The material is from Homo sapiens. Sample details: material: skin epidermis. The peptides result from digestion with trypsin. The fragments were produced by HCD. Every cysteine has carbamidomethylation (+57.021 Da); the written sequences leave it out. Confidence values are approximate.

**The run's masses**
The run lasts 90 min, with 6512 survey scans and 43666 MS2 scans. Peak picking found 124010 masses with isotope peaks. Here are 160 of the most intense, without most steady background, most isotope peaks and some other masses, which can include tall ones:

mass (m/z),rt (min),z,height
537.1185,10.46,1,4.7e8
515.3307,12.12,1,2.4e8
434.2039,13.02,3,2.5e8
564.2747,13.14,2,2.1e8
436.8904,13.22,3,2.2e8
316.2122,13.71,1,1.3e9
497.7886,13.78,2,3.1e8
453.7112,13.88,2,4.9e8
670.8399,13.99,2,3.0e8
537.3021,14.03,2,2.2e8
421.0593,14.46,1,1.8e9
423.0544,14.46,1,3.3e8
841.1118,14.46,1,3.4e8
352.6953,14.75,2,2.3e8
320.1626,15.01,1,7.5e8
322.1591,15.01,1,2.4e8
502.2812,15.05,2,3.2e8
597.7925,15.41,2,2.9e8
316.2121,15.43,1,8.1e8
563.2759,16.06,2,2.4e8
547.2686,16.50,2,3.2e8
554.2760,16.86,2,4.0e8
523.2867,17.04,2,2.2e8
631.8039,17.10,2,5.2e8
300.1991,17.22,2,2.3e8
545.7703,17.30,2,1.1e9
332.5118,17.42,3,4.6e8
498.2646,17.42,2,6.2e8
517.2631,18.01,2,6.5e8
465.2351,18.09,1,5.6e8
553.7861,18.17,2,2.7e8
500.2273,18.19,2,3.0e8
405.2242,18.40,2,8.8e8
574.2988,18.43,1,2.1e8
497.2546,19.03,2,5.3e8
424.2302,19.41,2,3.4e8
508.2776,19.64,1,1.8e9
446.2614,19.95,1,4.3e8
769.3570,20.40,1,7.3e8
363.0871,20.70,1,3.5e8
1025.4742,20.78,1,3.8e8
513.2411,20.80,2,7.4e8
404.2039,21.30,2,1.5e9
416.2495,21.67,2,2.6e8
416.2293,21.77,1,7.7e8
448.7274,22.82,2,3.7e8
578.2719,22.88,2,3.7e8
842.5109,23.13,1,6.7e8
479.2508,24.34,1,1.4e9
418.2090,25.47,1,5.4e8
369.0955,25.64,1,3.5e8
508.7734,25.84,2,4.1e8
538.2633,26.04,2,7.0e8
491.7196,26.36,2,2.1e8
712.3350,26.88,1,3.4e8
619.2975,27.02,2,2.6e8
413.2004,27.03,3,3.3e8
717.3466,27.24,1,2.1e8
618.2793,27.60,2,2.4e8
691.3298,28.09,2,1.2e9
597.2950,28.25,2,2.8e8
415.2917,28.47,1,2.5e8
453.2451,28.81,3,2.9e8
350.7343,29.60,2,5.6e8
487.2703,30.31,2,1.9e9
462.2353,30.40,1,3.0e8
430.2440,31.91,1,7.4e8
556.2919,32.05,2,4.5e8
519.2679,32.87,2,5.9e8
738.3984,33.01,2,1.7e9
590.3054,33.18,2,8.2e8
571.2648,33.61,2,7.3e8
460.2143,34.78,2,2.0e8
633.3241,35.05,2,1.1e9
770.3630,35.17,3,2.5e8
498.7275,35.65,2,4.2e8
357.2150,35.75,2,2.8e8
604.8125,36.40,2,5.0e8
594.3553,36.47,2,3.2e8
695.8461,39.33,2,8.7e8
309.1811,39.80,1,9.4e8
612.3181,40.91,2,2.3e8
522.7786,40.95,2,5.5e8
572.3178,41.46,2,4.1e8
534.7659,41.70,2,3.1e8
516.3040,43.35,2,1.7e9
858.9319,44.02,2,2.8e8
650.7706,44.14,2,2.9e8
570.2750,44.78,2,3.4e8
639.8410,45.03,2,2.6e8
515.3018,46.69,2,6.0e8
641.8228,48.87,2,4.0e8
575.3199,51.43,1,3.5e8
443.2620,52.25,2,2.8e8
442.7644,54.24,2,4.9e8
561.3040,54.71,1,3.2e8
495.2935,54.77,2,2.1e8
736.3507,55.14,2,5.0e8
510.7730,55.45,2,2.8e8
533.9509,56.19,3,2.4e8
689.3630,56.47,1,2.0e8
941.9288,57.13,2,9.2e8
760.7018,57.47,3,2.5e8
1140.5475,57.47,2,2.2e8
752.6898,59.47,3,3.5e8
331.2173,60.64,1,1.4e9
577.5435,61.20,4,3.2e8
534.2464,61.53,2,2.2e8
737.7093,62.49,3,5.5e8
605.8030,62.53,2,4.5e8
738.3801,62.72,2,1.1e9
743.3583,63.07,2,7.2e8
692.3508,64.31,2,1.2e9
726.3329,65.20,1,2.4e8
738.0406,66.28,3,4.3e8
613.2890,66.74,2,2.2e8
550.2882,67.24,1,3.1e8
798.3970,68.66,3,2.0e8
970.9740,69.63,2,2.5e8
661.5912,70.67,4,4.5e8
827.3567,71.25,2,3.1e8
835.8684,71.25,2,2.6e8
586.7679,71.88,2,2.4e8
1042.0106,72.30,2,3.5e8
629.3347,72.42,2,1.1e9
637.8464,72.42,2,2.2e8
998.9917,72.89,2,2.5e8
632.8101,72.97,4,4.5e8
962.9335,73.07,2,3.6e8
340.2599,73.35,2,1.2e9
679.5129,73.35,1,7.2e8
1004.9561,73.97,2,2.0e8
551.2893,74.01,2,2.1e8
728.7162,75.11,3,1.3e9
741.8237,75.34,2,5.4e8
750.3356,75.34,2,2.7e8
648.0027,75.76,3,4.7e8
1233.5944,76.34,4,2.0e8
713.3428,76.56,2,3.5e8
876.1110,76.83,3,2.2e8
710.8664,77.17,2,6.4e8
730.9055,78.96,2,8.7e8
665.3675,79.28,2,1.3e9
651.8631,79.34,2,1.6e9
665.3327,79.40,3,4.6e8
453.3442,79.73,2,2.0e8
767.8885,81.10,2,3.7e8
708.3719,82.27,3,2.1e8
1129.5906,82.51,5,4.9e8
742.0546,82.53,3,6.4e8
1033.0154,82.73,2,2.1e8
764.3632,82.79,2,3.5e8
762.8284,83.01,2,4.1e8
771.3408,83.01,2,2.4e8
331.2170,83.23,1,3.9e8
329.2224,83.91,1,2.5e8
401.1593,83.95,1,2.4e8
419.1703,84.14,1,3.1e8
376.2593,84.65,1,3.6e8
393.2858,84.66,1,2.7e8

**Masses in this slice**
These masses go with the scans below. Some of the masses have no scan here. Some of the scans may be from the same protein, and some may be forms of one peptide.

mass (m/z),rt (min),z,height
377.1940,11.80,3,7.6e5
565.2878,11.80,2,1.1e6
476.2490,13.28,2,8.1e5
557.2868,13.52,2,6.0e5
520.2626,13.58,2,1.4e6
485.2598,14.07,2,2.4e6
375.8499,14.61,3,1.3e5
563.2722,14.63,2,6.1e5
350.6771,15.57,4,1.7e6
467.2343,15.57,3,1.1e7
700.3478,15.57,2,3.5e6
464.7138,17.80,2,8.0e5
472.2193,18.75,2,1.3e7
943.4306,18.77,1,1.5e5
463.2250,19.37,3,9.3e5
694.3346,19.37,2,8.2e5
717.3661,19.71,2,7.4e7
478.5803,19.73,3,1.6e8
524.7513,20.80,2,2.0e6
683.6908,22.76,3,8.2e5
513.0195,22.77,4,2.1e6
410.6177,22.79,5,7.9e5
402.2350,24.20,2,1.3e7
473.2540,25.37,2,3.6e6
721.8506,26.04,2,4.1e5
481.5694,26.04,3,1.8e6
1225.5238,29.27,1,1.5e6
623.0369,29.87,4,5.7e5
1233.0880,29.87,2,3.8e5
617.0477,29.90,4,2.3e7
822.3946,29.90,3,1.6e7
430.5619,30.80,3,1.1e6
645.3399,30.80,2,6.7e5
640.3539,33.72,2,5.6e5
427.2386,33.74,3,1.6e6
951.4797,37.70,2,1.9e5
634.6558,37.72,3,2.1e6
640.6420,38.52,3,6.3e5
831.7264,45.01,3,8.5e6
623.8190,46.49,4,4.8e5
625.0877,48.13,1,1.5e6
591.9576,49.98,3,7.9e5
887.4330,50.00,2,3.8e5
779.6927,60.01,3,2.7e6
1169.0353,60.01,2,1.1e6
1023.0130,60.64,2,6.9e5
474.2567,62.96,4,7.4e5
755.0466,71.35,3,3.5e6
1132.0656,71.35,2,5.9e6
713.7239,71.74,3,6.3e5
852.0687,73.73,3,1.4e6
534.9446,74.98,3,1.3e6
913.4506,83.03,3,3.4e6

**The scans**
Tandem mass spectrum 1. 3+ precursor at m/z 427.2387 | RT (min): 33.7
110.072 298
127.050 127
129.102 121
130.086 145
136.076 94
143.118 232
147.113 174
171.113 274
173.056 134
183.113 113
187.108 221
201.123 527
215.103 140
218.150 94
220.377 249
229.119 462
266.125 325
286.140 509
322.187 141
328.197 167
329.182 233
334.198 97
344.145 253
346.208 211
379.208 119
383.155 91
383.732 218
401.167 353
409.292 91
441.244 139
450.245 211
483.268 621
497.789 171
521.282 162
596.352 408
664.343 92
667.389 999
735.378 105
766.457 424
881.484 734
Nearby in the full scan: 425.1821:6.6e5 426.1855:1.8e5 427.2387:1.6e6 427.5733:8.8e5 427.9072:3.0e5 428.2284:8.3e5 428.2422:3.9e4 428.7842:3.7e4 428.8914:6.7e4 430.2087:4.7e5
Ion assignments: 147.113 (y1); 218.150 (y2); 346.208 (y3); 483.268 (y4); 596.352 (y5); 667.389 (y6); 334.198 (y6++); 766.457 (y7); 383.732 (y7++); 881.484 (y8); 441.244 (y8++); 497.789 (y9++); 171.113 (b2); 286.140 (b3); 129.102 (y1-H2O); 130.086 (y1-NH3); 201.123 (y2-NH3); 328.197 (y3-H2O); 329.182 (y3-NH3); 143.118 (a2); 173.056 (int(GD)); 187.108 (int(DV-CO)); 215.103 (int(DV)); 229.119 (int(DL)); 266.125 (int(HQ)); 322.187 (int(ALH)); 344.145 (int(DLD)); 379.208 (int(LHQ)); 401.167 (int(GDLD)); 450.245 (int(ALHQ)); 110.072 (imm(H))
Candidates:
  LGDLDVALHQAK - confident, 99%
Protein: Keratin, type II cytoskeletal 79 (KRT79, Q5XKE5) (or a close relative)

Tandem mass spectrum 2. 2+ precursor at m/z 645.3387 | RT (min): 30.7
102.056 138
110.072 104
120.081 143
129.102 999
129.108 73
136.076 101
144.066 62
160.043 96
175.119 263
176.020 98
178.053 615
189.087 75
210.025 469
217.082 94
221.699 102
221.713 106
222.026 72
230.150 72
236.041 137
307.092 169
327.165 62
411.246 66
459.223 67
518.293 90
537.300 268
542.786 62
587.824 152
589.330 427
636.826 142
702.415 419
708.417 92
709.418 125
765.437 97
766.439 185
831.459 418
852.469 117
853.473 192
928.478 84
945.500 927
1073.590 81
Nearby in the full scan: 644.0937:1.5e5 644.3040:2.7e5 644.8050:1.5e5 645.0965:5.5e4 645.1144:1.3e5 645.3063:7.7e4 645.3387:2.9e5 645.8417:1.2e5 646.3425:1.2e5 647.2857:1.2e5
Ion assignments: 175.119 (y1); 518.293 (y4); 589.330 (y5); 702.415 (y6); 831.459 (y7); 945.500 (y8); 1073.590 (y9); 537.300 (y9++); 587.824 (y10++); 217.082 (b2); 459.223 (b4); 928.478 (y8-NH3); 327.165 (b3-H2O); 189.087 (a2); 636.826 (precursor-NH3++); 230.150 (int(TK)); 102.056 (imm(E))
Candidates:
  DTKNEIAELTR - confident, 99%
Protein: Keratin, type II cytoskeletal 79 (KRT79, Q5XKE5) (or a close relative)

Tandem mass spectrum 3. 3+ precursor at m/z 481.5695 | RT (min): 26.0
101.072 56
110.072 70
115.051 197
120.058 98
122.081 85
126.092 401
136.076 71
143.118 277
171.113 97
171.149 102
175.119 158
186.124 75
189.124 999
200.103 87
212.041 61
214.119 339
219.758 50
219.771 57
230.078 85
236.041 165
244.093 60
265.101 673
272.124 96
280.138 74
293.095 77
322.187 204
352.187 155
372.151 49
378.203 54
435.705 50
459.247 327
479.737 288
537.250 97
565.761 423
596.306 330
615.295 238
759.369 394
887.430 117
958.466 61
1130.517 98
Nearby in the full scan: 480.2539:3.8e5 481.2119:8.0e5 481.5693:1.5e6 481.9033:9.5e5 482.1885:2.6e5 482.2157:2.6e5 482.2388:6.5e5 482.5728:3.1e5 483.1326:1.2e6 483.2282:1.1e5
Ion assignments: 175.119 (y1); 322.187 (y2); 459.247 (y3); 596.306 (y4); 759.369 (y5); 887.430 (y6); 958.466 (y7); 479.737 (y7++); 537.250 (y8++); 1130.517 (y9); 565.761 (y9++); 615.295 (y10++); 115.051 (b1); 214.119 (b2); 435.705 (y6-NH3++); 186.124 (a2); 200.103 (int(AQ)); 244.093 (int(GDA)); 272.124 (int(VGD)); 372.151 (int(GDAQ)); 101.072 (imm(Q)); 110.072 (imm(H)); 136.076 (imm(Y))
Candidates:
  (+43.01)-AVVGDAQYHHFR - fairly confident, 85%
Protein: Galectin-7 (LGALS7, P47929)

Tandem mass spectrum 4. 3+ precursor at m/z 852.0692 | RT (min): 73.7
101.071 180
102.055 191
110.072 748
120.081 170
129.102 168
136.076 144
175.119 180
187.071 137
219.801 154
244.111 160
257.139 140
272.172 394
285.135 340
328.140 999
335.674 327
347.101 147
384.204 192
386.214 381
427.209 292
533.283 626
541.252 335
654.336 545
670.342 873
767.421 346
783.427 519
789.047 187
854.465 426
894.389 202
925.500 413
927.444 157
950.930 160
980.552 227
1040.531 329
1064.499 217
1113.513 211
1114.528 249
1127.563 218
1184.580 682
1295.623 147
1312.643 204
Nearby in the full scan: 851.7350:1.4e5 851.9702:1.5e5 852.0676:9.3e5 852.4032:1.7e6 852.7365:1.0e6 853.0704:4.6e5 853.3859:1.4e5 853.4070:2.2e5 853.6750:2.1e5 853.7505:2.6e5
Ion assignments: 175.119 (y1); 272.172 (y2); 386.214 (y3); 533.283 (y4); 670.342 (y5); 335.674 (y5++); 783.427 (y6); 854.465 (y7); 925.500 (y8); 1040.531 (y9); 1127.563 (y10); 1184.580 (y11); 1312.643 (y12); 894.389 (y16++); 950.930 (y17++); 1064.499 (y19++); 328.140 (b2); 427.209 (b3); 541.252 (b4); 654.336 (b5); 767.421 (b6); 927.444 (b7); 1113.513 (b9); 1295.623 (y12-NH3); 187.071 (int(GE)); 257.139 (int(HF-CO)); 285.135 (int(HF)); 347.101 (int(CGE)); 101.071 (imm(Q)); 102.055 (imm(E)); 110.072 (imm(H)); 120.081 (imm(F))
Candidates:
  (+43.01)-FHVNLLCGEEQGSDAALHFNPR - fairly confident, 85%
Protein: Galectin-7 (LGALS7, P47929)

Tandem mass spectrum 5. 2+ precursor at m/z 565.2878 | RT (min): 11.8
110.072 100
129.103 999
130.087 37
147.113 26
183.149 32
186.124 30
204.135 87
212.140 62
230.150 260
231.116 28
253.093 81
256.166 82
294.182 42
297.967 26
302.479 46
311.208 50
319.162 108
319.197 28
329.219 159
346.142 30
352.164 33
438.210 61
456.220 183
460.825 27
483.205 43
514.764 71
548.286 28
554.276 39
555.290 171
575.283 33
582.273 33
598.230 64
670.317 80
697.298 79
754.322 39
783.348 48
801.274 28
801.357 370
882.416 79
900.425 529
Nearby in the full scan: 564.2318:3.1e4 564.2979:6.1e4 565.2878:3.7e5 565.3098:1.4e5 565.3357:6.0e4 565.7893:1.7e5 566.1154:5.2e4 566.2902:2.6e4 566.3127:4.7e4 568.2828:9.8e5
Ion assignments: 147.113 (y1); 204.135 (y2); 319.162 (y3); 456.220 (y4); 555.290 (y5); 670.317 (y6); 801.357 (y7); 900.425 (y8); 514.764 (y9++); 230.150 (b2); 329.219 (b3); 575.283 (b5); 129.103 (y1-H2O); 130.087 (y1-NH3); 186.124 (y2-H2O); 438.210 (y4-H2O); 783.348 (y7-H2O); 882.416 (y8-H2O); 212.140 (b2-H2O); 311.208 (b3-H2O); 231.116 (int(VM)); 253.093 (int(HD)); 346.142 (int(VMD)); 352.164 (int(DVH)); 483.205 (int(MDVH)); 110.072 (imm(H))
Candidates:
  TKVMDVHDGK - confident, 99%
Protein: Keratin, type I cytoskeletal 14 (KRT14, P02533) (or a close relative)

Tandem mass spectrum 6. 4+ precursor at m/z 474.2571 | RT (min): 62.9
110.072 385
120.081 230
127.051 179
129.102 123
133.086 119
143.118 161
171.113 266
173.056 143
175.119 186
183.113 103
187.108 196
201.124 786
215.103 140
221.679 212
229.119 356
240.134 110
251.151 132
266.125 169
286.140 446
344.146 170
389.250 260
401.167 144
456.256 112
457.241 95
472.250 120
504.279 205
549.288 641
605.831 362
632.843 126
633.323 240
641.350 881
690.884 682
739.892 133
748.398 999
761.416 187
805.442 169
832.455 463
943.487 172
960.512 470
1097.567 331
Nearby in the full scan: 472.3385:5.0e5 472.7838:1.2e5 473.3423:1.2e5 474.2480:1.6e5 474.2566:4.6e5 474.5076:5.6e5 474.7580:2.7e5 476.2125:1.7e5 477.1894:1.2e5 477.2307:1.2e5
Against scan 1, this peptide measures about 614.31 Da heavier. Shared peaks include that scan's b2 and b3. Moved by the same mass, divided by the ion's charge: scan 1's y1 to 761.416 (y6 here), y2 to 832.455 (y7 here), y3 to 960.512 (y8 here), y4 to 1097.567 (y9 here), y6++ to 641.350 (y11++ here).
Ion assignments: 175.119 (y1); 389.250 (y3); 504.279 (y4); 633.323 (y5); 761.416 (y6); 832.455 (y7); 960.512 (y8); 1097.567 (y9); 549.288 (y9++); 605.831 (y10++); 641.350 (y11++); 690.884 (y12++); 748.398 (y13++); 171.113 (b2); 286.140 (b3); 943.487 (y8-NH3); 472.250 (y8-NH3++); 632.843 (y11-NH3++); 739.892 (y13-NH3++); 143.118 (a2); 173.056 (int(GD)); 187.108 (int(DV-CO)); 201.124 (int(DL-CO)); 215.103 (int(DV)); 229.119 (int(DL)); 251.151 (int(LH)); 266.125 (int(HQ)); 344.146 (int(DLD)); 401.167 (int(GDLD)); 457.241 (int(QAKE)); 110.072 (imm(H))
Candidates:
  LGDLDVALHQAKEDLTR - confident, 99%
Protein: Keratin, type II cytoskeletal 79 (KRT79, Q5XKE5) (or a close relative)

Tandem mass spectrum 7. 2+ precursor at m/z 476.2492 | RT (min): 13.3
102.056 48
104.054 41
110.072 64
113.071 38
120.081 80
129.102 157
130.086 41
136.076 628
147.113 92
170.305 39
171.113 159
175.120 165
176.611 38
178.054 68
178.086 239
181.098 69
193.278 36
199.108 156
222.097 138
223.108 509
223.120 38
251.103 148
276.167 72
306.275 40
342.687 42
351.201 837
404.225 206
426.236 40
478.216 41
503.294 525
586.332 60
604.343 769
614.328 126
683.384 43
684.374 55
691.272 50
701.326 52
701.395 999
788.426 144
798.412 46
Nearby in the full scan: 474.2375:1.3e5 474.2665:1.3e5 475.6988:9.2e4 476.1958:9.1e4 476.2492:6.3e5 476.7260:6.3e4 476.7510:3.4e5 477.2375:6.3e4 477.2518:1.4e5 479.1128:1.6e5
Ion assignments: 175.120 (y1); 276.167 (y2); 404.225 (y3); 503.294 (y4); 604.343 (y5); 701.395 (y6); 351.201 (y6++); 788.426 (y7); 251.103 (b2); 586.332 (y5-H2O); 683.384 (y6-H2O); 684.374 (y6-NH3); 342.687 (y6-NH3++); 223.108 (a2); 171.113 (int(PT-CO)); 181.098 (int(PT-H2O)); 199.108 (int(PT)); 426.236 (int(PTVQ)); 136.076 (imm(Y))
Candidates:
  YSPTVQTR - confident, 99%
Protein: Periplakin (PPL, O60437)

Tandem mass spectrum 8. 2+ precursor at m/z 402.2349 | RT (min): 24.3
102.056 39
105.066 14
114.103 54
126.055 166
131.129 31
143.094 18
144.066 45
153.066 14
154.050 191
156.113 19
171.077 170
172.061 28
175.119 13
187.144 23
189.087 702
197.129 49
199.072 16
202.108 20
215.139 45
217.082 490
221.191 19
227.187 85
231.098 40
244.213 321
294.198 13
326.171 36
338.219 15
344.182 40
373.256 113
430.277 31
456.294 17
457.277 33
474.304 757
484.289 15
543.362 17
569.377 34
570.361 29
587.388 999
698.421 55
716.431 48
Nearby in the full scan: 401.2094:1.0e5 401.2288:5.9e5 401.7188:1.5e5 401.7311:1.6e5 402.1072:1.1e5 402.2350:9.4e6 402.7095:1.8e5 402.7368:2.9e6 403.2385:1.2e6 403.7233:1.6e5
Ion assignments: 175.119 (y1); 474.304 (y4); 587.388 (y5); 294.198 (y5++); 217.082 (b2); 456.294 (y4-H2O); 457.277 (y4-NH3); 569.377 (y5-H2O); 570.361 (y5-NH3); 199.072 (b2-H2O); 189.087 (a2)
Candidates:
  TDILSVR - leaning, 75%
Protein: Rho guanine nucleotide exchange factor 19 (ARHGEF19, Q8IW93), if the peptide is right

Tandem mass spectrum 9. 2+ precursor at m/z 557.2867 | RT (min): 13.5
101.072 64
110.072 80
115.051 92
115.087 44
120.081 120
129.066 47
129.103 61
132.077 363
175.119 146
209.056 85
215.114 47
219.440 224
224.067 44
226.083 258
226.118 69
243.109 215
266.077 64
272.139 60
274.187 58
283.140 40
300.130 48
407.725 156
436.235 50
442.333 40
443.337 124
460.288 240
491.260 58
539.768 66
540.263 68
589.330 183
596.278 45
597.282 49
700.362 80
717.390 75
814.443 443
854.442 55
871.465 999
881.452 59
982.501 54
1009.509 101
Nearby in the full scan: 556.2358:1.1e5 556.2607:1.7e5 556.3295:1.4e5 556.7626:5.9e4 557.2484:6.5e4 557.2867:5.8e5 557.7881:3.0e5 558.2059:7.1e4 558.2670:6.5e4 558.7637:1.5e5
Ion assignments: 175.119 (y1); 274.187 (y2); 460.288 (y4); 589.330 (y5); 717.390 (y6); 814.443 (y7); 407.725 (y7++); 871.465 (y8); 436.235 (y8++); 243.109 (b2); 300.130 (b3); 700.362 (y6-NH3); 854.442 (y8-NH3); 982.501 (y9-NH3); 491.260 (y9-H2O++); 226.083 (b2-NH3); 215.114 (a2); 226.118 (int(PQ)); 283.140 (int(QGP)); 101.072 (imm(Q))
Candidates:
  NQGPQESVVR - confident, 99%
Protein: Periplakin (PPL, O60437)

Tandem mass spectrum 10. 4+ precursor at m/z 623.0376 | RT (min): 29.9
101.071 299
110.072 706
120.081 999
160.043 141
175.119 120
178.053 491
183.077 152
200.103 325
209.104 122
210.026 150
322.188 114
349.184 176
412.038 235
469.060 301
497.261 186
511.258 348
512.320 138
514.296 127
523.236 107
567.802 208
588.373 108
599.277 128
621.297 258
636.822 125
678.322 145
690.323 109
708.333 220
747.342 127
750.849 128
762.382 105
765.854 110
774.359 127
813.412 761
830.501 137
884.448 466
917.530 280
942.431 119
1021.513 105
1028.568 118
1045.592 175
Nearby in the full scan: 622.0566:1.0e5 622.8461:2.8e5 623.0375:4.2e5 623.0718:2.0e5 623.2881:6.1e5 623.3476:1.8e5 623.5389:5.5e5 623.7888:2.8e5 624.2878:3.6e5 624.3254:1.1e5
Ion assignments: nothing assigned
Candidates: unidentified

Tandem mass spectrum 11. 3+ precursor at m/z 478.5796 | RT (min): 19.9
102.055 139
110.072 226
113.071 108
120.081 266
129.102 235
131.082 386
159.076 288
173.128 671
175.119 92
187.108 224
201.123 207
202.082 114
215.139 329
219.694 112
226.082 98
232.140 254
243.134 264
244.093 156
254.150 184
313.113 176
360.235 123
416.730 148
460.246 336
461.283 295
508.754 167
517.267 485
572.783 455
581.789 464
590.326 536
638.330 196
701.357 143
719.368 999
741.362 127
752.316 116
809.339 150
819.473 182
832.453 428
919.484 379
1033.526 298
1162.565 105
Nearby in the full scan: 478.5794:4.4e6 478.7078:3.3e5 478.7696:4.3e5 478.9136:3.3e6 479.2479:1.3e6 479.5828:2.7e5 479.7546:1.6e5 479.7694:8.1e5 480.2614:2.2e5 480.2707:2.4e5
Ion assignments: 175.119 (y1); 232.140 (y2); 360.235 (y3); 461.283 (y4); 590.326 (y5); 719.368 (y6); 832.453 (y7); 416.730 (y7++); 919.484 (y8); 460.246 (y8++); 1033.526 (y9); 517.267 (y9++); 1162.565 (y10); 581.789 (y10++); 638.330 (y11++); 159.076 (b2); 701.357 (y6-H2O); 508.754 (y9-NH3++); 572.783 (y10-H2O++); 254.150 (b3-H2O); 131.082 (a2); 173.128 (int(SL-CO)); 201.123 (int(SL)); 202.082 (int(NS)); 215.139 (int(LE-CO)); 226.082 (int(EN-H2O)); 243.134 (int(LE)); 244.093 (int(EN)); 102.055 (imm(E))
Candidates:
  ASLENSLEETKGR - confident, 99%
Protein: Keratin, type I cytoskeletal 14 (KRT14, P02533) (or a close relative)

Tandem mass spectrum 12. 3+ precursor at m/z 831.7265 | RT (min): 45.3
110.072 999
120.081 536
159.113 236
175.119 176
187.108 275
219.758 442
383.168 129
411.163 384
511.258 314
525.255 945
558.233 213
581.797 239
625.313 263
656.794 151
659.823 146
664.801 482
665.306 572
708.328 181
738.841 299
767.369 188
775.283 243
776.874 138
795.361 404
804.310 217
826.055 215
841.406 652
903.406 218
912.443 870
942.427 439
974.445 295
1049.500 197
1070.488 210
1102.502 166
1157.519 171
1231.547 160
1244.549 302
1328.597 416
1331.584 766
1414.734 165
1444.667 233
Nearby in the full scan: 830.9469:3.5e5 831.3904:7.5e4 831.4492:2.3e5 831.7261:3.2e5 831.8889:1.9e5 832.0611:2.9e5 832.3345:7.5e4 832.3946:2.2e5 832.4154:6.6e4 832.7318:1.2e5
Ion assignments: 175.119 (y1); 708.328 (y7); 795.361 (y8); 942.427 (y9); 1070.488 (y10); 1157.519 (y11); 1244.549 (y12); 1331.584 (y13); 1444.667 (y14); 841.406 (b7); 912.443 (b8); 1049.500 (b9); 525.255 (b9++); 581.797 (b10++); 625.313 (b11++); 659.823 (b12-H2O++); 767.369 (b14-H2O++); 826.055 (precursor-NH3+++); 110.072 (imm(H)); 120.081 (imm(F))
Candidates:
  (+27.99)-RLLEGEDAHLSSSQFSSGSQSSR - tentative, 60%
Protein: Keratin, type I cytoskeletal 14 (KRT14, P02533) (or a close relative), if the peptide is right

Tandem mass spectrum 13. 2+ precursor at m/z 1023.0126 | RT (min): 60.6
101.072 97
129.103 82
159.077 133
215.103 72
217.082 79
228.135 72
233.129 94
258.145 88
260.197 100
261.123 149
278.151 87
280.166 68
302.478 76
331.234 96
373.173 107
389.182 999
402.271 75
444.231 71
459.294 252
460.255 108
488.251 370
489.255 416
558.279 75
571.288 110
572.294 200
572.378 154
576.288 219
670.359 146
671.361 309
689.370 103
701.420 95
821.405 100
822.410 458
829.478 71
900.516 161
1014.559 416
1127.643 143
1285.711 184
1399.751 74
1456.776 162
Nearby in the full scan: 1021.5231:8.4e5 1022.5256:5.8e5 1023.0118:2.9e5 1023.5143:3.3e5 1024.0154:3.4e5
Ion assignments: 260.197 (y2); 331.234 (y3); 402.271 (y4); 459.294 (y5); 572.378 (y6); 701.420 (y7); 829.478 (y8); 900.516 (y9); 1014.559 (y10); 1127.643 (y11); 1285.711 (y13); 1399.751 (y14); 1456.776 (y15); 159.077 (b2); 258.145 (b3); 373.173 (b4); 129.103 (y1-H2O); 101.072 (imm(Q))
Candidates:
  SAVDTDGNGTINAQELGAALK - confident, 99%
Protein: Calmodulin-like protein 5 (CALML5, Q9NZT1)

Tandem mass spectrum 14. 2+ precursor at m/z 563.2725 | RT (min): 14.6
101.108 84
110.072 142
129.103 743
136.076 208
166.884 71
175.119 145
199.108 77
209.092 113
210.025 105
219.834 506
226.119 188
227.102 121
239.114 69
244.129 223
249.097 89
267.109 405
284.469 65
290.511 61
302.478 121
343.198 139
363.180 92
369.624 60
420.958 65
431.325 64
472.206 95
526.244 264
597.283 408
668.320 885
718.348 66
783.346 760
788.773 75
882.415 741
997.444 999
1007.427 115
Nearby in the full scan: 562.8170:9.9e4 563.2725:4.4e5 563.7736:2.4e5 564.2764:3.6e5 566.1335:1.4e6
Ion assignments: 175.119 (y1); 363.180 (y3); 526.244 (y4); 597.283 (y5); 668.320 (y6); 783.346 (y7); 882.415 (y8); 997.444 (y9); 244.129 (b2); 343.198 (b3); 226.119 (b2-H2O); 227.102 (b2-NH3); 101.108 (a1); 136.076 (imm(Y))
Candidates:
  KDVDAAYMGR - confident, 99%
Protein: Keratin, type II cytoskeletal 79 (KRT79, Q5XKE5) (or a close relative)

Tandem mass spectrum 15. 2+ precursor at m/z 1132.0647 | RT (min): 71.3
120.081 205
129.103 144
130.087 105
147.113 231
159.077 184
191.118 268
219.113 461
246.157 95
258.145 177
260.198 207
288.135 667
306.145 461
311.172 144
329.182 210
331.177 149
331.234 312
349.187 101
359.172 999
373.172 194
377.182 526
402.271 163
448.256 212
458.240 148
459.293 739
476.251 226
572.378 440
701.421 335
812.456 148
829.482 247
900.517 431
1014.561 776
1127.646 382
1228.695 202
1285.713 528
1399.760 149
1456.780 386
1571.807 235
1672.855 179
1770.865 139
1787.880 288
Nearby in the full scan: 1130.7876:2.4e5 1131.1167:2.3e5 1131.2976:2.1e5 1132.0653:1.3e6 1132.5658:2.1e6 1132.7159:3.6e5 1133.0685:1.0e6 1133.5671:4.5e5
Relative to scan 13, the neutral mass is about 218.10 Da heavier. Recurring here: that scan's y7, y8, y9, y10, y11, y13, y14 and y15. Moved by the same mass: scan 13's b2 to 377.182 (b4 here), b3 to 476.251 (b5 here).
Ion assignments: 147.113 (y1); 260.198 (y2); 331.234 (y3); 402.271 (y4); 459.293 (y5); 572.378 (y6); 701.421 (y7); 829.482 (y8); 900.517 (y9); 1014.561 (y10); 1127.646 (y11); 1228.695 (y12); 1285.713 (y13); 1399.760 (y14); 1456.780 (y15); 1571.807 (y16); 1672.855 (y17); 1787.880 (y18); 219.113 (b2); 306.145 (b3); 377.182 (b4); 476.251 (b5); 129.103 (y1-H2O); 130.087 (y1-NH3); 812.456 (y8-NH3); 1770.865 (y18-NH3); 288.135 (b3-H2O); 359.172 (b4-H2O); 458.240 (b5-H2O); 191.118 (a2); 349.187 (a4); 448.256 (a5); 159.077 (int(SA)); 258.145 (int(SAV)); 311.172 (int(TIN-H2O)); 329.182 (int(TIN)); 373.172 (int(SAVD)); 120.081 (imm(F))
Candidates:
  AFSAVDTDGNGTINAQELGAALK - confident, 99%
Protein: Calmodulin-like protein 5 (CALML5, Q9NZT1)

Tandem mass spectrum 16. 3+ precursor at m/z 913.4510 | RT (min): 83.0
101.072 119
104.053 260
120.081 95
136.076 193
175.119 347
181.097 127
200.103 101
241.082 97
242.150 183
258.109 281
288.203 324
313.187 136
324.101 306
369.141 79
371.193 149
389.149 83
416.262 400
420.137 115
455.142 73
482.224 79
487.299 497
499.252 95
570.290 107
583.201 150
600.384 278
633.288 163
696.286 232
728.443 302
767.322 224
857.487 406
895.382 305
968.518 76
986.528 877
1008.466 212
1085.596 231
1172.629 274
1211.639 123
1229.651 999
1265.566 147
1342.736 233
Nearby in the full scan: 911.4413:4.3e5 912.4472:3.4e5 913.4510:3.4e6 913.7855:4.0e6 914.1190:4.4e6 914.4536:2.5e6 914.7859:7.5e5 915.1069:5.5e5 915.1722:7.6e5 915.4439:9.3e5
Ion assignments: 175.119 (y1); 288.203 (y2); 416.262 (y3); 487.299 (y4); 600.384 (y5); 728.443 (y6); 857.487 (y7); 986.528 (y8); 1085.596 (y9); 1172.629 (y10); 1229.651 (y11); 1342.736 (y12); 324.101 (b2); 455.142 (b3); 583.201 (b4); 696.286 (b5); 767.322 (b6); 895.382 (b7); 1008.466 (b8); 1265.566 (b10); 968.518 (y8-H2O); 1211.639 (y11-H2O); 200.103 (int(AQ)); 242.150 (int(QL)); 258.109 (int(QE)); 313.187 (int(QLA)); 371.193 (int(IQE)); 389.149 (int(QEM)); 420.137 (int(CMQ)); 499.252 (int(QIQE)); 101.072 (imm(Q)); 104.053 (imm(M)); 136.076 (imm(Y))
Candidates:
  YCMQLAQIQEMIGSVEEQLAQLR - confident, 99%
Protein: Keratin, type I cytoskeletal 14 (KRT14, P02533) (or a close relative)

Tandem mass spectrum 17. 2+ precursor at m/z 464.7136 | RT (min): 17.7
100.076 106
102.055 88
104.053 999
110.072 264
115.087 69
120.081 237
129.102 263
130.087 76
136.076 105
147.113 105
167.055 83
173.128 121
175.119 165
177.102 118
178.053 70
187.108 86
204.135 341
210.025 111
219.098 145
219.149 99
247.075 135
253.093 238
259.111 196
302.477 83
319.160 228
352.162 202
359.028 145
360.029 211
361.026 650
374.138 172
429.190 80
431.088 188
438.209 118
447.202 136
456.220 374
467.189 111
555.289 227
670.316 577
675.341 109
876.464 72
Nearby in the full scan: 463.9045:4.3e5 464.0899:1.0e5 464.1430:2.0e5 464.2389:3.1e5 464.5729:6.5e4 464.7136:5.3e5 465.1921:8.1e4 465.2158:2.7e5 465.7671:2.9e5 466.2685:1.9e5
Against scan 5, the neutral mass is about 201.15 Da lighter. Recurring here: that scan's y1, y2, y3, y4, y5 and y6. Moved by the same mass: scan 5's b5 to 374.138 (b3 here).
Ion assignments: 147.113 (y1); 204.135 (y2); 319.160 (y3); 456.220 (y4); 555.289 (y5); 670.316 (y6); 259.111 (b2); 374.138 (b3); 129.102 (y1-H2O); 130.087 (y1-NH3); 187.108 (y2-NH3); 438.209 (y4-H2O); 100.076 (a1); 247.075 (int(MD)); 253.093 (int(HD)); 352.162 (int(DVH)); 467.189 (int(DVHD)); 104.053 (imm(M)); 110.072 (imm(H))
Candidates:
  (+27.99)-VMDVHDGK - fairly confident, 85%
Protein: Keratin, type I cytoskeletal 14 (KRT14, P02533) (or a close relative)

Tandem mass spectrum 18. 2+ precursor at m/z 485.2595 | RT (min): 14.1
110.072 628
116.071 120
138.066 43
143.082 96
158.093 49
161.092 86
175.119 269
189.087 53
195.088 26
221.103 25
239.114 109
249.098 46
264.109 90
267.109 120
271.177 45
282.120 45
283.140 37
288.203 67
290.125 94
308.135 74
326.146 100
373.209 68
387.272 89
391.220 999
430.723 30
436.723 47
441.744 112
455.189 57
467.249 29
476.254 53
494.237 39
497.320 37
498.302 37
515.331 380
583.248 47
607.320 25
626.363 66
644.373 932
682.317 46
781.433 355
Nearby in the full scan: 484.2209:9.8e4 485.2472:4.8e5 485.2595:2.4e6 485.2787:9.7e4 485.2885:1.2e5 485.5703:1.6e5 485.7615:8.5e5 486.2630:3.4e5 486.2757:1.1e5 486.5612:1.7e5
Ion assignments: 175.119 (y1); 288.203 (y2); 387.272 (y3); 515.331 (y4); 644.373 (y5); 781.433 (y6); 391.220 (y6++); 441.744 (y7++); 189.087 (b2); 326.146 (b3); 455.189 (b4); 583.248 (b5); 682.317 (b6); 158.093 (y1-NH3); 271.177 (y2-NH3); 497.320 (y4-H2O); 498.302 (y4-NH3); 626.363 (y5-H2O); 308.135 (b3-H2O); 161.092 (a2); 476.254 (precursor-H2O++); 221.103 (int(TH-H2O)); 239.114 (int(TH)); 249.098 (int(HE-H2O)); 267.109 (int(HE)); 494.237 (int(HEQV)); 110.072 (imm(H))
Candidates:
  STHEQVLR - confident, 99%
Protein: Keratin, type I cytoskeletal 14 (KRT14, P02533) (or a close relative)

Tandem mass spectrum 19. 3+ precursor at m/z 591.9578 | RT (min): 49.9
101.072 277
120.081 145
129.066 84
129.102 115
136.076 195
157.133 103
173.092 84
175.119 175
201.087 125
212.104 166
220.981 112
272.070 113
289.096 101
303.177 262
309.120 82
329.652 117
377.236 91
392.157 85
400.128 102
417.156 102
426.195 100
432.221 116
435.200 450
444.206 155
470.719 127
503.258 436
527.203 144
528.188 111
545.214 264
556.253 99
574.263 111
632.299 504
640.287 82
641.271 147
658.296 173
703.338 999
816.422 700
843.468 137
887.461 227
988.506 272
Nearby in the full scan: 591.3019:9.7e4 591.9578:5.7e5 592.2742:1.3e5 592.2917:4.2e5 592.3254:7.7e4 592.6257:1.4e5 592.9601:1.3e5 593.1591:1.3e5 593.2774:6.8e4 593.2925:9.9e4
Ion assignments: 175.119 (y1); 303.177 (y2); 432.221 (y3); 503.258 (y4); 632.299 (y5); 703.338 (y6); 816.422 (y7); 887.461 (y8); 988.506 (y9); 289.096 (b2); 417.156 (b3); 545.214 (b4); 658.296 (b5); 272.070 (b2-NH3); 400.128 (b3-NH3); 527.203 (b4-H2O); 528.188 (b4-NH3); 640.287 (b5-H2O); 641.271 (b5-NH3); 101.072 (a1); 173.092 (int(TA)); 201.087 (int(AE))
Candidates:
  QCQQLQTAIAEAEQR - confident, 99%
Protein: Keratin, type II cytoskeletal 79 (KRT79, Q5XKE5) (or a close relative)

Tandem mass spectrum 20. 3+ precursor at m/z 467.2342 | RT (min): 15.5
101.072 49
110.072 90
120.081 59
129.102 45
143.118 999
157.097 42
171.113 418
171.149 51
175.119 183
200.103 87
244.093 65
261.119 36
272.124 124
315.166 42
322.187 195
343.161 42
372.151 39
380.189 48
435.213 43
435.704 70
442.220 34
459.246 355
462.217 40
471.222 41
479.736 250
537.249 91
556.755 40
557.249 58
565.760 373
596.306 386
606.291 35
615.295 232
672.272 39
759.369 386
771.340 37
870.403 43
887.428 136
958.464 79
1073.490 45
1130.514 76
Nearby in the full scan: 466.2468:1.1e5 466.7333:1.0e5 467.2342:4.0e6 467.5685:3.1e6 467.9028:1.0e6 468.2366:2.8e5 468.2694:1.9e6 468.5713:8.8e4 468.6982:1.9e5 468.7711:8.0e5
Against scan 3, the neutral mass is about 43.01 Da lighter. Shared peaks include scan 3's y5, y6, y7, y7++, y8++, y9, y9++ and y10++. Shifted by that mass: that scan's b2 to 171.113.
Ion assignments: 175.119 (y1); 322.187 (y2); 459.246 (y3); 596.306 (y4); 759.369 (y5); 380.189 (y5++); 887.428 (y6); 958.464 (y7); 479.736 (y7++); 1073.490 (y8); 537.249 (y8++); 1130.514 (y9); 565.760 (y9++); 615.295 (y10++); 171.113 (b2); 442.220 (y3-NH3); 870.403 (y6-NH3); 435.704 (y6-NH3++); 556.755 (y9-H2O++); 557.249 (y9-NH3++); 606.291 (y10-H2O++); 143.118 (a2); 129.102 (int(VG-CO)); 157.097 (int(VG)); 200.103 (int(AQ)); 244.093 (int(GDA)); 272.124 (int(VGD)); 343.161 (int(VGDA)); 372.151 (int(GDAQ)); 101.072 (imm(Q)); 110.072 (imm(H)); 120.081 (imm(F))
Candidates:
  AVVGDAQYHHFR - confident, 99%
Protein: Galectin-7 (LGALS7, P47929)

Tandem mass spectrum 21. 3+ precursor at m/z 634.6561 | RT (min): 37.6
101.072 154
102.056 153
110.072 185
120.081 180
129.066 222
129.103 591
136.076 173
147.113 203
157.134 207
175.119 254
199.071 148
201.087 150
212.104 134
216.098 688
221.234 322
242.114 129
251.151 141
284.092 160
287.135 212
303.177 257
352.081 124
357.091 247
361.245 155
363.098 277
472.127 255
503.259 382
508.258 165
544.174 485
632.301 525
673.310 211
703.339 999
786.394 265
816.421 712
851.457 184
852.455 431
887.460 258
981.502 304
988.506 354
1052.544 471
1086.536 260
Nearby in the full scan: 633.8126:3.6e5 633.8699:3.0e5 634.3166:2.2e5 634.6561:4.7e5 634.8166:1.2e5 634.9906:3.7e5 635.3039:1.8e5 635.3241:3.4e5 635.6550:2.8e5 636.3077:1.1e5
Relative to scan 19, this peptide measures about 128.09 Da heavier. Shared peaks include that scan's y1, y2, y4, y5, y6, y7, y8 and y9. Shifted by that mass: that scan's b4 to 673.310 (b5 here), b5 to 786.394 (b6 here).
Ion assignments: 175.119 (y1); 303.177 (y2); 503.259 (y4); 632.301 (y5); 703.339 (y6); 816.421 (y7); 887.460 (y8); 988.506 (y9); 673.310 (b5); 786.394 (b6); 508.258 (b8++); 1086.536 (b9); 101.072 (imm(Q)); 102.056 (imm(E))
Candidates:
  KQCQQLQTAIAEAEQR - confident, 99%
Protein: Keratin, type II cytoskeletal 79 (KRT79, Q5XKE5) (or a close relative)

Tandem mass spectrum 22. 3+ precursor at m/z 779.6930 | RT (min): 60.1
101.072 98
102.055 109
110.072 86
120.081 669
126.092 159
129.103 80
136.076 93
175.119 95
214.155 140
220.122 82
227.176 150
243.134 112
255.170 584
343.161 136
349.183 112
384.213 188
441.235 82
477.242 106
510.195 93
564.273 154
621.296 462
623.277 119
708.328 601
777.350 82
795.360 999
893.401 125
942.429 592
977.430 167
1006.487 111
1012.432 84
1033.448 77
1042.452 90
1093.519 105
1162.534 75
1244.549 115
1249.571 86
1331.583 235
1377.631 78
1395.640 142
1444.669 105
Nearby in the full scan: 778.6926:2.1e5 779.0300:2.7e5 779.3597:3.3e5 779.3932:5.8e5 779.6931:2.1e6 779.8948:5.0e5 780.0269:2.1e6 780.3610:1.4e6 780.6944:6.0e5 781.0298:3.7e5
Ion assignments: 175.119 (y1); 349.183 (y3); 477.242 (y4); 564.273 (y5); 621.296 (y6); 708.328 (y7); 795.360 (y8); 942.429 (y9); 1244.549 (y12); 1331.583 (y13); 1444.669 (y14); 977.430 (y19++); 255.170 (b2); 384.213 (b3); 441.235 (b4); 893.401 (b8); 1006.487 (b9); 1093.519 (b10); 1395.640 (b13); 777.350 (y8-H2O); 1033.448 (y20-NH3++); 1162.534 (b11-H2O); 1249.571 (b12-H2O); 1377.631 (b13-H2O); 227.176 (a2); 243.134 (int(LE)); 101.072 (imm(Q)); 102.055 (imm(E)); 110.072 (imm(H)); 120.081 (imm(F))
Candidates:
  (+27.99)-LLEGEDAHLSSSQFSSGSQSSR - fairly confident, 85%
Protein: Keratin, type I cytoskeletal 14 (KRT14, P02533) (or a close relative)

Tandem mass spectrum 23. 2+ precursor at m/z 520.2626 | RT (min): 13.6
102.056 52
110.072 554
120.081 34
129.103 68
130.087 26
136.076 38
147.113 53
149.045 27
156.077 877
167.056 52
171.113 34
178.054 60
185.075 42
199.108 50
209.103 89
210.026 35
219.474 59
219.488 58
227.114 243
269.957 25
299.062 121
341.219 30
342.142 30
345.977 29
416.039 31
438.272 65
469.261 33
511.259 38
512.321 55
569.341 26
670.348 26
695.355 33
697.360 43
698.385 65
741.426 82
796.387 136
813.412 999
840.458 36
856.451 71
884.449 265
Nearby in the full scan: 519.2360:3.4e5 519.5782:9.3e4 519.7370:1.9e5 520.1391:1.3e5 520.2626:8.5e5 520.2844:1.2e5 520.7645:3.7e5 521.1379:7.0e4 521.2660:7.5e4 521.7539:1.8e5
Ion assignments: 156.077 (y1); 227.114 (y2); 342.142 (y3); 512.321 (b4); 569.341 (b5); 698.385 (b6); 813.412 (b7); 884.449 (b8); 209.103 (y2-H2O); 796.387 (b7-NH3); 856.451 (a8); 511.259 (precursor-H2O++); 102.056 (imm(E)); 110.072 (imm(H))
Candidates:
  RLLEGEDAH - confident, 99%
Protein: Keratin, type I cytoskeletal 14 (KRT14, P02533) (or a close relative)

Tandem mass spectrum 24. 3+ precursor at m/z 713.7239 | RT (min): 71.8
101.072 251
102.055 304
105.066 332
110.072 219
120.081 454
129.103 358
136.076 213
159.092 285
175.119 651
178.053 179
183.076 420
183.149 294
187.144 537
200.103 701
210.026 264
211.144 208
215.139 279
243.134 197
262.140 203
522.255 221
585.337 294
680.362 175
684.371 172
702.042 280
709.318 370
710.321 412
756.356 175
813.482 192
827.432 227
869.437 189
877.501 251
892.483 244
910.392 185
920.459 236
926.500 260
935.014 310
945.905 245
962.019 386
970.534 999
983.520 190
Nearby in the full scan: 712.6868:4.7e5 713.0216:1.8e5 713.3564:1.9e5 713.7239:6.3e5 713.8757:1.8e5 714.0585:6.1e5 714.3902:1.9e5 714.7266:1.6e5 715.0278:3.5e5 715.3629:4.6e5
Ion assignments: 175.119 (y1); 877.501 (y14++); 935.014 (y15++); 970.534 (y16++); 200.103 (b2); 926.500 (y15-NH3++); 962.019 (y16-NH3++); 183.076 (b2-NH3); 101.072 (imm(Q)); 102.055 (imm(E))
Candidates:
  AQADEVLQLREELEALRR - tentative, 60%
Protein: Periplakin (PPL, O60437), if the peptide is right

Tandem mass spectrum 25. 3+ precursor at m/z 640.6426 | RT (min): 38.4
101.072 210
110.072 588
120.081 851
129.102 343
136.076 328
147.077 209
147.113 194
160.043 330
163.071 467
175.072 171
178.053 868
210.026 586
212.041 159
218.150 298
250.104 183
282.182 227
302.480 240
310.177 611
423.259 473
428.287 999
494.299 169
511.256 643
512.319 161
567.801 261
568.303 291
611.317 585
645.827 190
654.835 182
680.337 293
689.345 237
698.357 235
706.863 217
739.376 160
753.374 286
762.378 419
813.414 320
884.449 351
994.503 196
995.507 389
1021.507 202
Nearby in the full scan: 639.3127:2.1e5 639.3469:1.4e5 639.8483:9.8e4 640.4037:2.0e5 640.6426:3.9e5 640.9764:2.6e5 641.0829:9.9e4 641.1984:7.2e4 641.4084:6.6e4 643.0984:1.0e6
Against scan 23, this peptide measures about 880.40 Da heavier. The peaks in common include that scan's b4, b7 and b8.
Ion assignments: 163.071 (y2); 250.104 (y3); 512.319 (b4); 813.414 (b7); 884.449 (b8); 1021.507 (b9); 511.256 (b9++); 567.801 (b10++); 611.317 (b11++); 654.835 (b12++); 698.357 (b13++); 762.378 (b14++); 645.827 (b12-H2O++); 689.345 (b13-H2O++); 753.374 (b14-H2O++); 147.077 (int(SS-CO)); 175.072 (int(SS)); 101.072 (imm(Q)); 110.072 (imm(H)); 120.081 (imm(F)); 568.303 (b10++ isotope)
Candidates:
  RLLEGEDAHLSSSQFSSG - confident, 99%
Protein: Keratin, type I cytoskeletal 14 (KRT14, P02533) (or a close relative)

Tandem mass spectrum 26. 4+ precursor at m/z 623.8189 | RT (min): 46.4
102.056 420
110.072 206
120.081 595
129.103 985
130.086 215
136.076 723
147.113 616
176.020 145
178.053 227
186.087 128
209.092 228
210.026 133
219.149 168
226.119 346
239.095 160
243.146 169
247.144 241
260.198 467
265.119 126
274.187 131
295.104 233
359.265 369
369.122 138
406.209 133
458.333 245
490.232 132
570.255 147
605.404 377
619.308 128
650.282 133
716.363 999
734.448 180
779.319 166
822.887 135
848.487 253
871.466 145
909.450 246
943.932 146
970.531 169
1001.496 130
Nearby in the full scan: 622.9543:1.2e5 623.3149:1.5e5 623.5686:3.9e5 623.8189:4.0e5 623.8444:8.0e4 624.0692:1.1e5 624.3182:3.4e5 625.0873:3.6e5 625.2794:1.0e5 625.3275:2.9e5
Ion assignments: 147.113 (y1); 260.198 (y2); 359.265 (y3); 458.333 (y4); 605.404 (y5); 734.448 (y6); 848.487 (y7); 243.146 (b2); 406.209 (b3); 650.282 (b5); 779.319 (b6); 943.932 (b16++); 129.103 (y1-H2O); 130.086 (y1-NH3); 226.119 (b2-NH3); 619.308 (precursor-NH3++++); 219.149 (int(FV-CO)); 247.144 (int(FV)); 490.232 (int(NEFV)); 102.056 (imm(E)); 110.072 (imm(H)); 120.081 (imm(F)); 136.076 (imm(Y))
Candidates:
  NKYEDEINKHTAAENEFVVLK with an M+1 precursor - confident, 99%
Protein: Keratin, type II cytoskeletal 79 (KRT79, Q5XKE5) (or a close relative)

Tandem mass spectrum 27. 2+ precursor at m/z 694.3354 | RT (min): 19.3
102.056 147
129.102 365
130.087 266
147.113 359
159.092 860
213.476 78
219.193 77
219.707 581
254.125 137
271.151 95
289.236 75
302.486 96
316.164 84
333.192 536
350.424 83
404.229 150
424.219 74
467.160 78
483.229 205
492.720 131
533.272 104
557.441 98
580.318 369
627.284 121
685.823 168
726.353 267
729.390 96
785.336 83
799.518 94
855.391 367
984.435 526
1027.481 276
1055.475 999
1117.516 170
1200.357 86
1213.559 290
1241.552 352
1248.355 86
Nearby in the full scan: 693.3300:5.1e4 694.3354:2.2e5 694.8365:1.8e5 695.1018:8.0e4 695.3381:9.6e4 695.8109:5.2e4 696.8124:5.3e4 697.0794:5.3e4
Ion assignments: 147.113 (y1); 333.192 (y2); 404.229 (y3); 533.272 (y4); 1117.516 (y10); 271.151 (b2); 483.229 (b4); 627.284 (b6); 726.353 (b7); 855.391 (b8); 984.435 (b9); 492.720 (b9++); 1055.475 (b10); 1241.552 (b11); 129.102 (y1-H2O); 130.087 (y1-NH3); 316.164 (y2-NH3); 254.125 (b2-NH3); 1027.481 (a10); 1213.559 (a11); 685.823 (precursor-NH3++); 102.056 (imm(E)); 159.092 (imm(W))
Candidates:
  NRPDSGVEEAWK - confident, 99%
Protein: Periplakin (PPL, O60437)

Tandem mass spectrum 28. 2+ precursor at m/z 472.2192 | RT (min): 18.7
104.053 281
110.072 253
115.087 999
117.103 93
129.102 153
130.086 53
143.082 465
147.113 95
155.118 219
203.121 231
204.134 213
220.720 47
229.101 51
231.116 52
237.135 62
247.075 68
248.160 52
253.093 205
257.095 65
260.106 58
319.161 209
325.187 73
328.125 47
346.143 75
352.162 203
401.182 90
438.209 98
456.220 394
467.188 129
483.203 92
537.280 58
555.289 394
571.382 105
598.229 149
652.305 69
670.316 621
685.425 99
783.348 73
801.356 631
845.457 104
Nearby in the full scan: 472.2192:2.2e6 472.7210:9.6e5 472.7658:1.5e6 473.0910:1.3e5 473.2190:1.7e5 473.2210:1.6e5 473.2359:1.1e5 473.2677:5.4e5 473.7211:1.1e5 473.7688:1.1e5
Compared with scan 17, the neutral mass is about 15.01 Da heavier. Recurring here: that scan's y1, y2, y3, y4, y5 and y6.
Ion assignments: 147.113 (y1); 204.134 (y2); 319.161 (y3); 456.220 (y4); 555.289 (y5); 670.316 (y6); 801.356 (y7); 401.182 (y7++); 143.082 (b1); 129.102 (y1-H2O); 130.086 (y1-NH3); 438.209 (y4-H2O); 537.280 (y5-H2O); 652.305 (y6-H2O); 783.348 (y7-H2O); 115.087 (a1); 237.135 (int(VH)); 247.075 (int(MD)); 253.093 (int(HD)); 346.143 (int(MDV)); 352.162 (int(DVH)); 467.188 (int(DVHD)); 483.203 (int(MDVH)); 104.053 (imm(M)); 110.072 (imm(H))
Candidates:
  (+43.01)-VMDVHDGK - fairly confident, 85%
Protein: Keratin, type I cytoskeletal 14 (KRT14, P02533) (or a close relative)

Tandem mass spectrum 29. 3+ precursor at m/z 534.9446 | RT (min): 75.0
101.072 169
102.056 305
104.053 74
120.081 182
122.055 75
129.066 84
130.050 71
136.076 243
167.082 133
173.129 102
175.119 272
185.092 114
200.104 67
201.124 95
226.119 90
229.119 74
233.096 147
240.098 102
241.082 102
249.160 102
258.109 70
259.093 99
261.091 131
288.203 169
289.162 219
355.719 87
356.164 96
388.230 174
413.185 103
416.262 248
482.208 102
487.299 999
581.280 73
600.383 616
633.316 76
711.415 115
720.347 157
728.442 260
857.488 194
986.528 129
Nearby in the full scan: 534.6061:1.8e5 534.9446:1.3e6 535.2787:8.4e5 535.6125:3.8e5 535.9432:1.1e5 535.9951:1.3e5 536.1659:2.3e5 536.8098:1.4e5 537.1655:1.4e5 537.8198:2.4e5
Relative to scan 16, this peptide measures about 1135.52 Da lighter. The peaks in common include scan 16's y1, y2, y3, y4, y5, y6, y7 and y8.
Ion assignments: 175.119 (y1); 288.203 (y2); 416.262 (y3); 487.299 (y4); 600.383 (y5); 728.442 (y6); 857.488 (y7); 986.528 (y8); 261.091 (b2); 711.415 (y6-NH3); 356.164 (b3-H2O); 413.185 (b4-H2O); 102.056 (a1); 233.096 (a2); 200.104 (int(AQ)); 201.124 (int(VE-CO)); 229.119 (int(VE)); 240.098 (int(EQ-H2O)); 241.082 (int(EE-H2O)); 258.109 (int(EQ)); 259.093 (int(EE)); 101.072 (imm(Q)); 104.053 (imm(M))
Candidates:
  EMIGSVEEQLAQLR - confident, 99%
Protein: Keratin, type I cytoskeletal 14 (KRT14, P02533) (or a close relative)

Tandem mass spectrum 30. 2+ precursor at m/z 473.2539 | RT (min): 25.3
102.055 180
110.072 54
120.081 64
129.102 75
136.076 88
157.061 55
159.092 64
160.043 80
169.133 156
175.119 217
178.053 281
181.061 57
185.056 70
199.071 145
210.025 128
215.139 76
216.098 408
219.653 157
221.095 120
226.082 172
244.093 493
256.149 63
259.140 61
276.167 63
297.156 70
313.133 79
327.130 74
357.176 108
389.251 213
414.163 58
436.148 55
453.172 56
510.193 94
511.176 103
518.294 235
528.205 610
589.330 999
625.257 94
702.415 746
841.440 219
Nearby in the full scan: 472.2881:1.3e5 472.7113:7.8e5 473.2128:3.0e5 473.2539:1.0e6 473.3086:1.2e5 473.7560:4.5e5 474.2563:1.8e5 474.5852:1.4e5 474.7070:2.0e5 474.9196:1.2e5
Compared with scan 2, this peptide measures about 344.17 Da lighter. Shared peaks include that scan's y1, y4, y5 and y6.
Ion assignments: 175.119 (y1); 276.167 (y2); 389.251 (y3); 518.294 (y4); 589.330 (y5); 702.415 (y6); 244.093 (b2); 357.176 (b3); 259.140 (y2-NH3); 226.082 (b2-H2O); 216.098 (a2); 215.139 (int(LT)); 102.055 (imm(E))
Candidates:
  NEIAELTR - confident, 99%
Protein: Keratin, type II cytoskeletal 79 (KRT79, Q5XKE5) (or a close relative)

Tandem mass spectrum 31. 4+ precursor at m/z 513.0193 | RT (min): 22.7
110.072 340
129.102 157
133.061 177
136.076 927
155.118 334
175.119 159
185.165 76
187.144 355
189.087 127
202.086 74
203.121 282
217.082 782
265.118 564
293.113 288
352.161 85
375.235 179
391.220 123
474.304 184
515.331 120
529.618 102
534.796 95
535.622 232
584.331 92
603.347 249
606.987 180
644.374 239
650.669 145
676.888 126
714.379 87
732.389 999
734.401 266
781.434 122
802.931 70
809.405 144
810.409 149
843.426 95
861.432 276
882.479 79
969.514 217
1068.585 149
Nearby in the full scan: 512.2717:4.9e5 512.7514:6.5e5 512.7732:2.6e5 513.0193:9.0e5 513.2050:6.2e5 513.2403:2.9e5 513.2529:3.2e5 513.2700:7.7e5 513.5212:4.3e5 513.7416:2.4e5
Relative to scan 18, this peptide measures about 1079.54 Da heavier. Shared peaks include that scan's y1, y4, y5, y6 and y6++.
Ion assignments: 175.119 (y1); 515.331 (y4); 644.374 (y5); 781.434 (y6); 391.220 (y6++); 882.479 (y7); 969.514 (y8); 1068.585 (y9); 534.796 (y9++); 584.331 (y10++); 676.888 (y12++); 734.401 (y13++); 802.931 (y14++); 535.622 (y14+++); 606.987 (y16+++); 650.669 (y17+++); 203.121 (a2); 352.161 (int(DVH)); 110.072 (imm(H))
Candidates:
  VMDVHDGKVVSTHEQVLR - confident, 99%
Protein: Keratin, type I cytoskeletal 14 (KRT14, P02533) (or a close relative)

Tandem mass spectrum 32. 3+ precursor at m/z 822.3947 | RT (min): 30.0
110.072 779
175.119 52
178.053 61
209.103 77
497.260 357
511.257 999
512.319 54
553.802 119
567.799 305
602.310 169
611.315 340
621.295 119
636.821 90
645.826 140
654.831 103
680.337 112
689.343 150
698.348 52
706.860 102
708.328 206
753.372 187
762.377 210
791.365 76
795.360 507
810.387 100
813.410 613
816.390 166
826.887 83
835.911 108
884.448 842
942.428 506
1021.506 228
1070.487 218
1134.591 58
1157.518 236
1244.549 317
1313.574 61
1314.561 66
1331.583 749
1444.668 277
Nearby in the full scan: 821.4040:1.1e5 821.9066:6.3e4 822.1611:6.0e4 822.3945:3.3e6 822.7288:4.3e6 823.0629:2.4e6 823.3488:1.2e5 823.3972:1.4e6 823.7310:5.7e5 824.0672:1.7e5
Against scan 25, the neutral mass is about 545.26 Da heavier. The peaks in common include that scan's b8, b9, b9++, b10++, b11++, b12++, b13++ and b14++. Shifted by that mass: scan 25's y2 to 708.328 (y7 here), y3 to 795.360 (y8 here).
Ion assignments: 175.119 (y1); 621.295 (y6); 708.328 (y7); 795.360 (y8); 942.428 (y9); 1070.487 (y10); 1157.518 (y11); 1244.549 (y12); 1331.583 (y13); 1444.668 (y14); 791.365 (y15++); 826.887 (y16++); 512.319 (b4); 813.410 (b7); 884.448 (b8); 1021.506 (b9); 511.257 (b9++); 1134.591 (b10); 567.799 (b10++); 611.315 (b11++); 654.831 (b12++); 698.348 (b13++); 762.377 (b14++); 835.911 (b15++); 1313.574 (y13-H2O); 1314.561 (y13-NH3); 602.310 (b11-H2O++); 645.826 (b12-H2O++); 689.343 (b13-H2O++); 753.372 (b14-H2O++); 816.390 (precursor-H2O+++); 209.103 (int(AH)); 110.072 (imm(H))
Candidates:
  RLLEGEDAHLSSSQFSSGSQSSR - confident, 99%
Protein: Keratin, type I cytoskeletal 14 (KRT14, P02533) (or a close relative)

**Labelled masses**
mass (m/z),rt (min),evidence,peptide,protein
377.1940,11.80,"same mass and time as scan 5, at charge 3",TKVMDVHDGK,KRT14 (or a close relative)
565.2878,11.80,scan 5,TKVMDVHDGK,KRT14 (or a close relative)
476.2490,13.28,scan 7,YSPTVQTR,PPL
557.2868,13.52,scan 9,NQGPQESVVR,PPL
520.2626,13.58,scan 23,RLLEGEDAH,KRT14 (or a close relative)
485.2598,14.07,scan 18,STHEQVLR,KRT14 (or a close relative)
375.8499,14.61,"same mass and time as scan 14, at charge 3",KDVDAAYMGR,KRT79 (or a close relative)
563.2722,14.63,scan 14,KDVDAAYMGR,KRT79 (or a close relative)
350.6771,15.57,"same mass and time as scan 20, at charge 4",AVVGDAQYHHFR,LGALS7
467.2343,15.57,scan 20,AVVGDAQYHHFR,LGALS7
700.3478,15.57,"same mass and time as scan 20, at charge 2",AVVGDAQYHHFR,LGALS7
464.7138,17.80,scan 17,(+27.99)-VMDVHDGK,KRT14 (or a close relative)
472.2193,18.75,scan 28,(+43.01)-VMDVHDGK,KRT14 (or a close relative)
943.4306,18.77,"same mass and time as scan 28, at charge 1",(+43.01)-VMDVHDGK,KRT14 (or a close relative)
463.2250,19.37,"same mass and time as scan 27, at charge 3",NRPDSGVEEAWK,PPL
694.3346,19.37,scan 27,NRPDSGVEEAWK,PPL
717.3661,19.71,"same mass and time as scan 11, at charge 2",ASLENSLEETKGR,KRT14 (or a close relative)
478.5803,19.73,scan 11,ASLENSLEETKGR,KRT14 (or a close relative)
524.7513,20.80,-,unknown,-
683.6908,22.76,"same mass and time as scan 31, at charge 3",VMDVHDGKVVSTHEQVLR,KRT14 (or a close relative)
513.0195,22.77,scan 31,VMDVHDGKVVSTHEQVLR,KRT14 (or a close relative)
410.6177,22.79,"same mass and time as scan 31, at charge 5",VMDVHDGKVVSTHEQVLR,KRT14 (or a close relative)
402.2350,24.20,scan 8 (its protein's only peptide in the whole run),TDILSVR (uncertain),"ARHGEF19, if the peptide is right (rests on one peptide)"
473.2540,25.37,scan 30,NEIAELTR,KRT79 (or a close relative)
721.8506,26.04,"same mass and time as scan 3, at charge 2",(+43.01)-AVVGDAQYHHFR,LGALS7
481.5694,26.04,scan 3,(+43.01)-AVVGDAQYHHFR,LGALS7
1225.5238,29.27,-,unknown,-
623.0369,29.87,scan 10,unknown,-
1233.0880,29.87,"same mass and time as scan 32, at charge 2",RLLEGEDAHLSSSQFSSGSQSSR,KRT14 (or a close relative)
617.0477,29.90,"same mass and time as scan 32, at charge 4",RLLEGEDAHLSSSQFSSGSQSSR,KRT14 (or a close relative)
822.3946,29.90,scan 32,RLLEGEDAHLSSSQFSSGSQSSR,KRT14 (or a close relative)
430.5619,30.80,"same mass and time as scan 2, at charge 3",DTKNEIAELTR,KRT79 (or a close relative)
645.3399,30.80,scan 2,DTKNEIAELTR,KRT79 (or a close relative)
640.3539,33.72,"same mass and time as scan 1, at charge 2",LGDLDVALHQAK,KRT79 (or a close relative)
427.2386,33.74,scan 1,LGDLDVALHQAK,KRT79 (or a close relative)
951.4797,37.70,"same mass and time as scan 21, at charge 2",KQCQQLQTAIAEAEQR,KRT79 (or a close relative)
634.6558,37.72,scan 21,KQCQQLQTAIAEAEQR,KRT79 (or a close relative)
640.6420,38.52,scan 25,RLLEGEDAHLSSSQFSSG,KRT14 (or a close relative)
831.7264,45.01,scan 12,(+27.99)-RLLEGEDAHLSSSQFSSGSQSSR (uncertain),"KRT14 (or a close relative), if the peptide is right"
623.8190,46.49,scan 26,NKYEDEINKHTAAENEFVVLK with an M+1 precursor,KRT79 (or a close relative)
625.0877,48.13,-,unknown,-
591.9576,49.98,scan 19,QCQQLQTAIAEAEQR,KRT79 (or a close relative)
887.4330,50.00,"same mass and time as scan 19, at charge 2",QCQQLQTAIAEAEQR,KRT79 (or a close relative)
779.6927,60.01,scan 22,(+27.99)-LLEGEDAHLSSSQFSSGSQSSR,KRT14 (or a close relative)
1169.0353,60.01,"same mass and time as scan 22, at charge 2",(+27.99)-LLEGEDAHLSSSQFSSGSQSSR,KRT14 (or a close relative)
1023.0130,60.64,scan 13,SAVDTDGNGTINAQELGAALK,CALML5
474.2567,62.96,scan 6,LGDLDVALHQAKEDLTR,KRT79 (or a close relative)
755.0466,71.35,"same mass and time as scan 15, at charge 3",AFSAVDTDGNGTINAQELGAALK,CALML5
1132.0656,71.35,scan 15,AFSAVDTDGNGTINAQELGAALK,CALML5
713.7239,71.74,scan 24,AQADEVLQLREELEALRR (uncertain),"PPL, if the peptide is right"
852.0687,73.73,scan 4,(+43.01)-FHVNLLCGEEQGSDAALHFNPR,LGALS7
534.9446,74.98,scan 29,EMIGSVEEQLAQLR,KRT14 (or a close relative)
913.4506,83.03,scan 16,YCMQLAQIQEMIGSVEEQLAQLR,KRT14 (or a close relative)

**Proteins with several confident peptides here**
- Scans 1, 2, 6, 14, 19, 21, 26 and 30: 8 peptides of Keratin, type II cytoskeletal 79 (KRT79, Q5XKE5). These scans cover residues 232-262, 357-367, 381-396 and 408-424 of its 535 residues.
- Scans 3, 4 and 20: 2 peptides of Galectin-7 (LGALS7, P47929). These scans cover residues 33-54 and 100-111 of its 136 residues.
- Scans 5, 11, 16, 17, 18, 22, 23, 25, 28, 29, 31 and 32: 11 peptides of Keratin, type I cytoskeletal 14 (KRT14, P02533). These scans cover residues 353-388, 417-439 and 450-469 of its 472 residues. 2 of the peptides could also come from a close relative. Scan 12 may belong here too.
- Scans 7, 9 and 27: 3 peptides of Periplakin (PPL, O60437). These scans cover residues 13-20, 883-894 and 925-934 of its 1756 residues. Scan 24 may belong here too.
- Scans 13 and 15: 2 peptides of Calmodulin-like protein 5 (CALML5, Q9NZT1). These scans cover residues 16-38 of its 146 residues.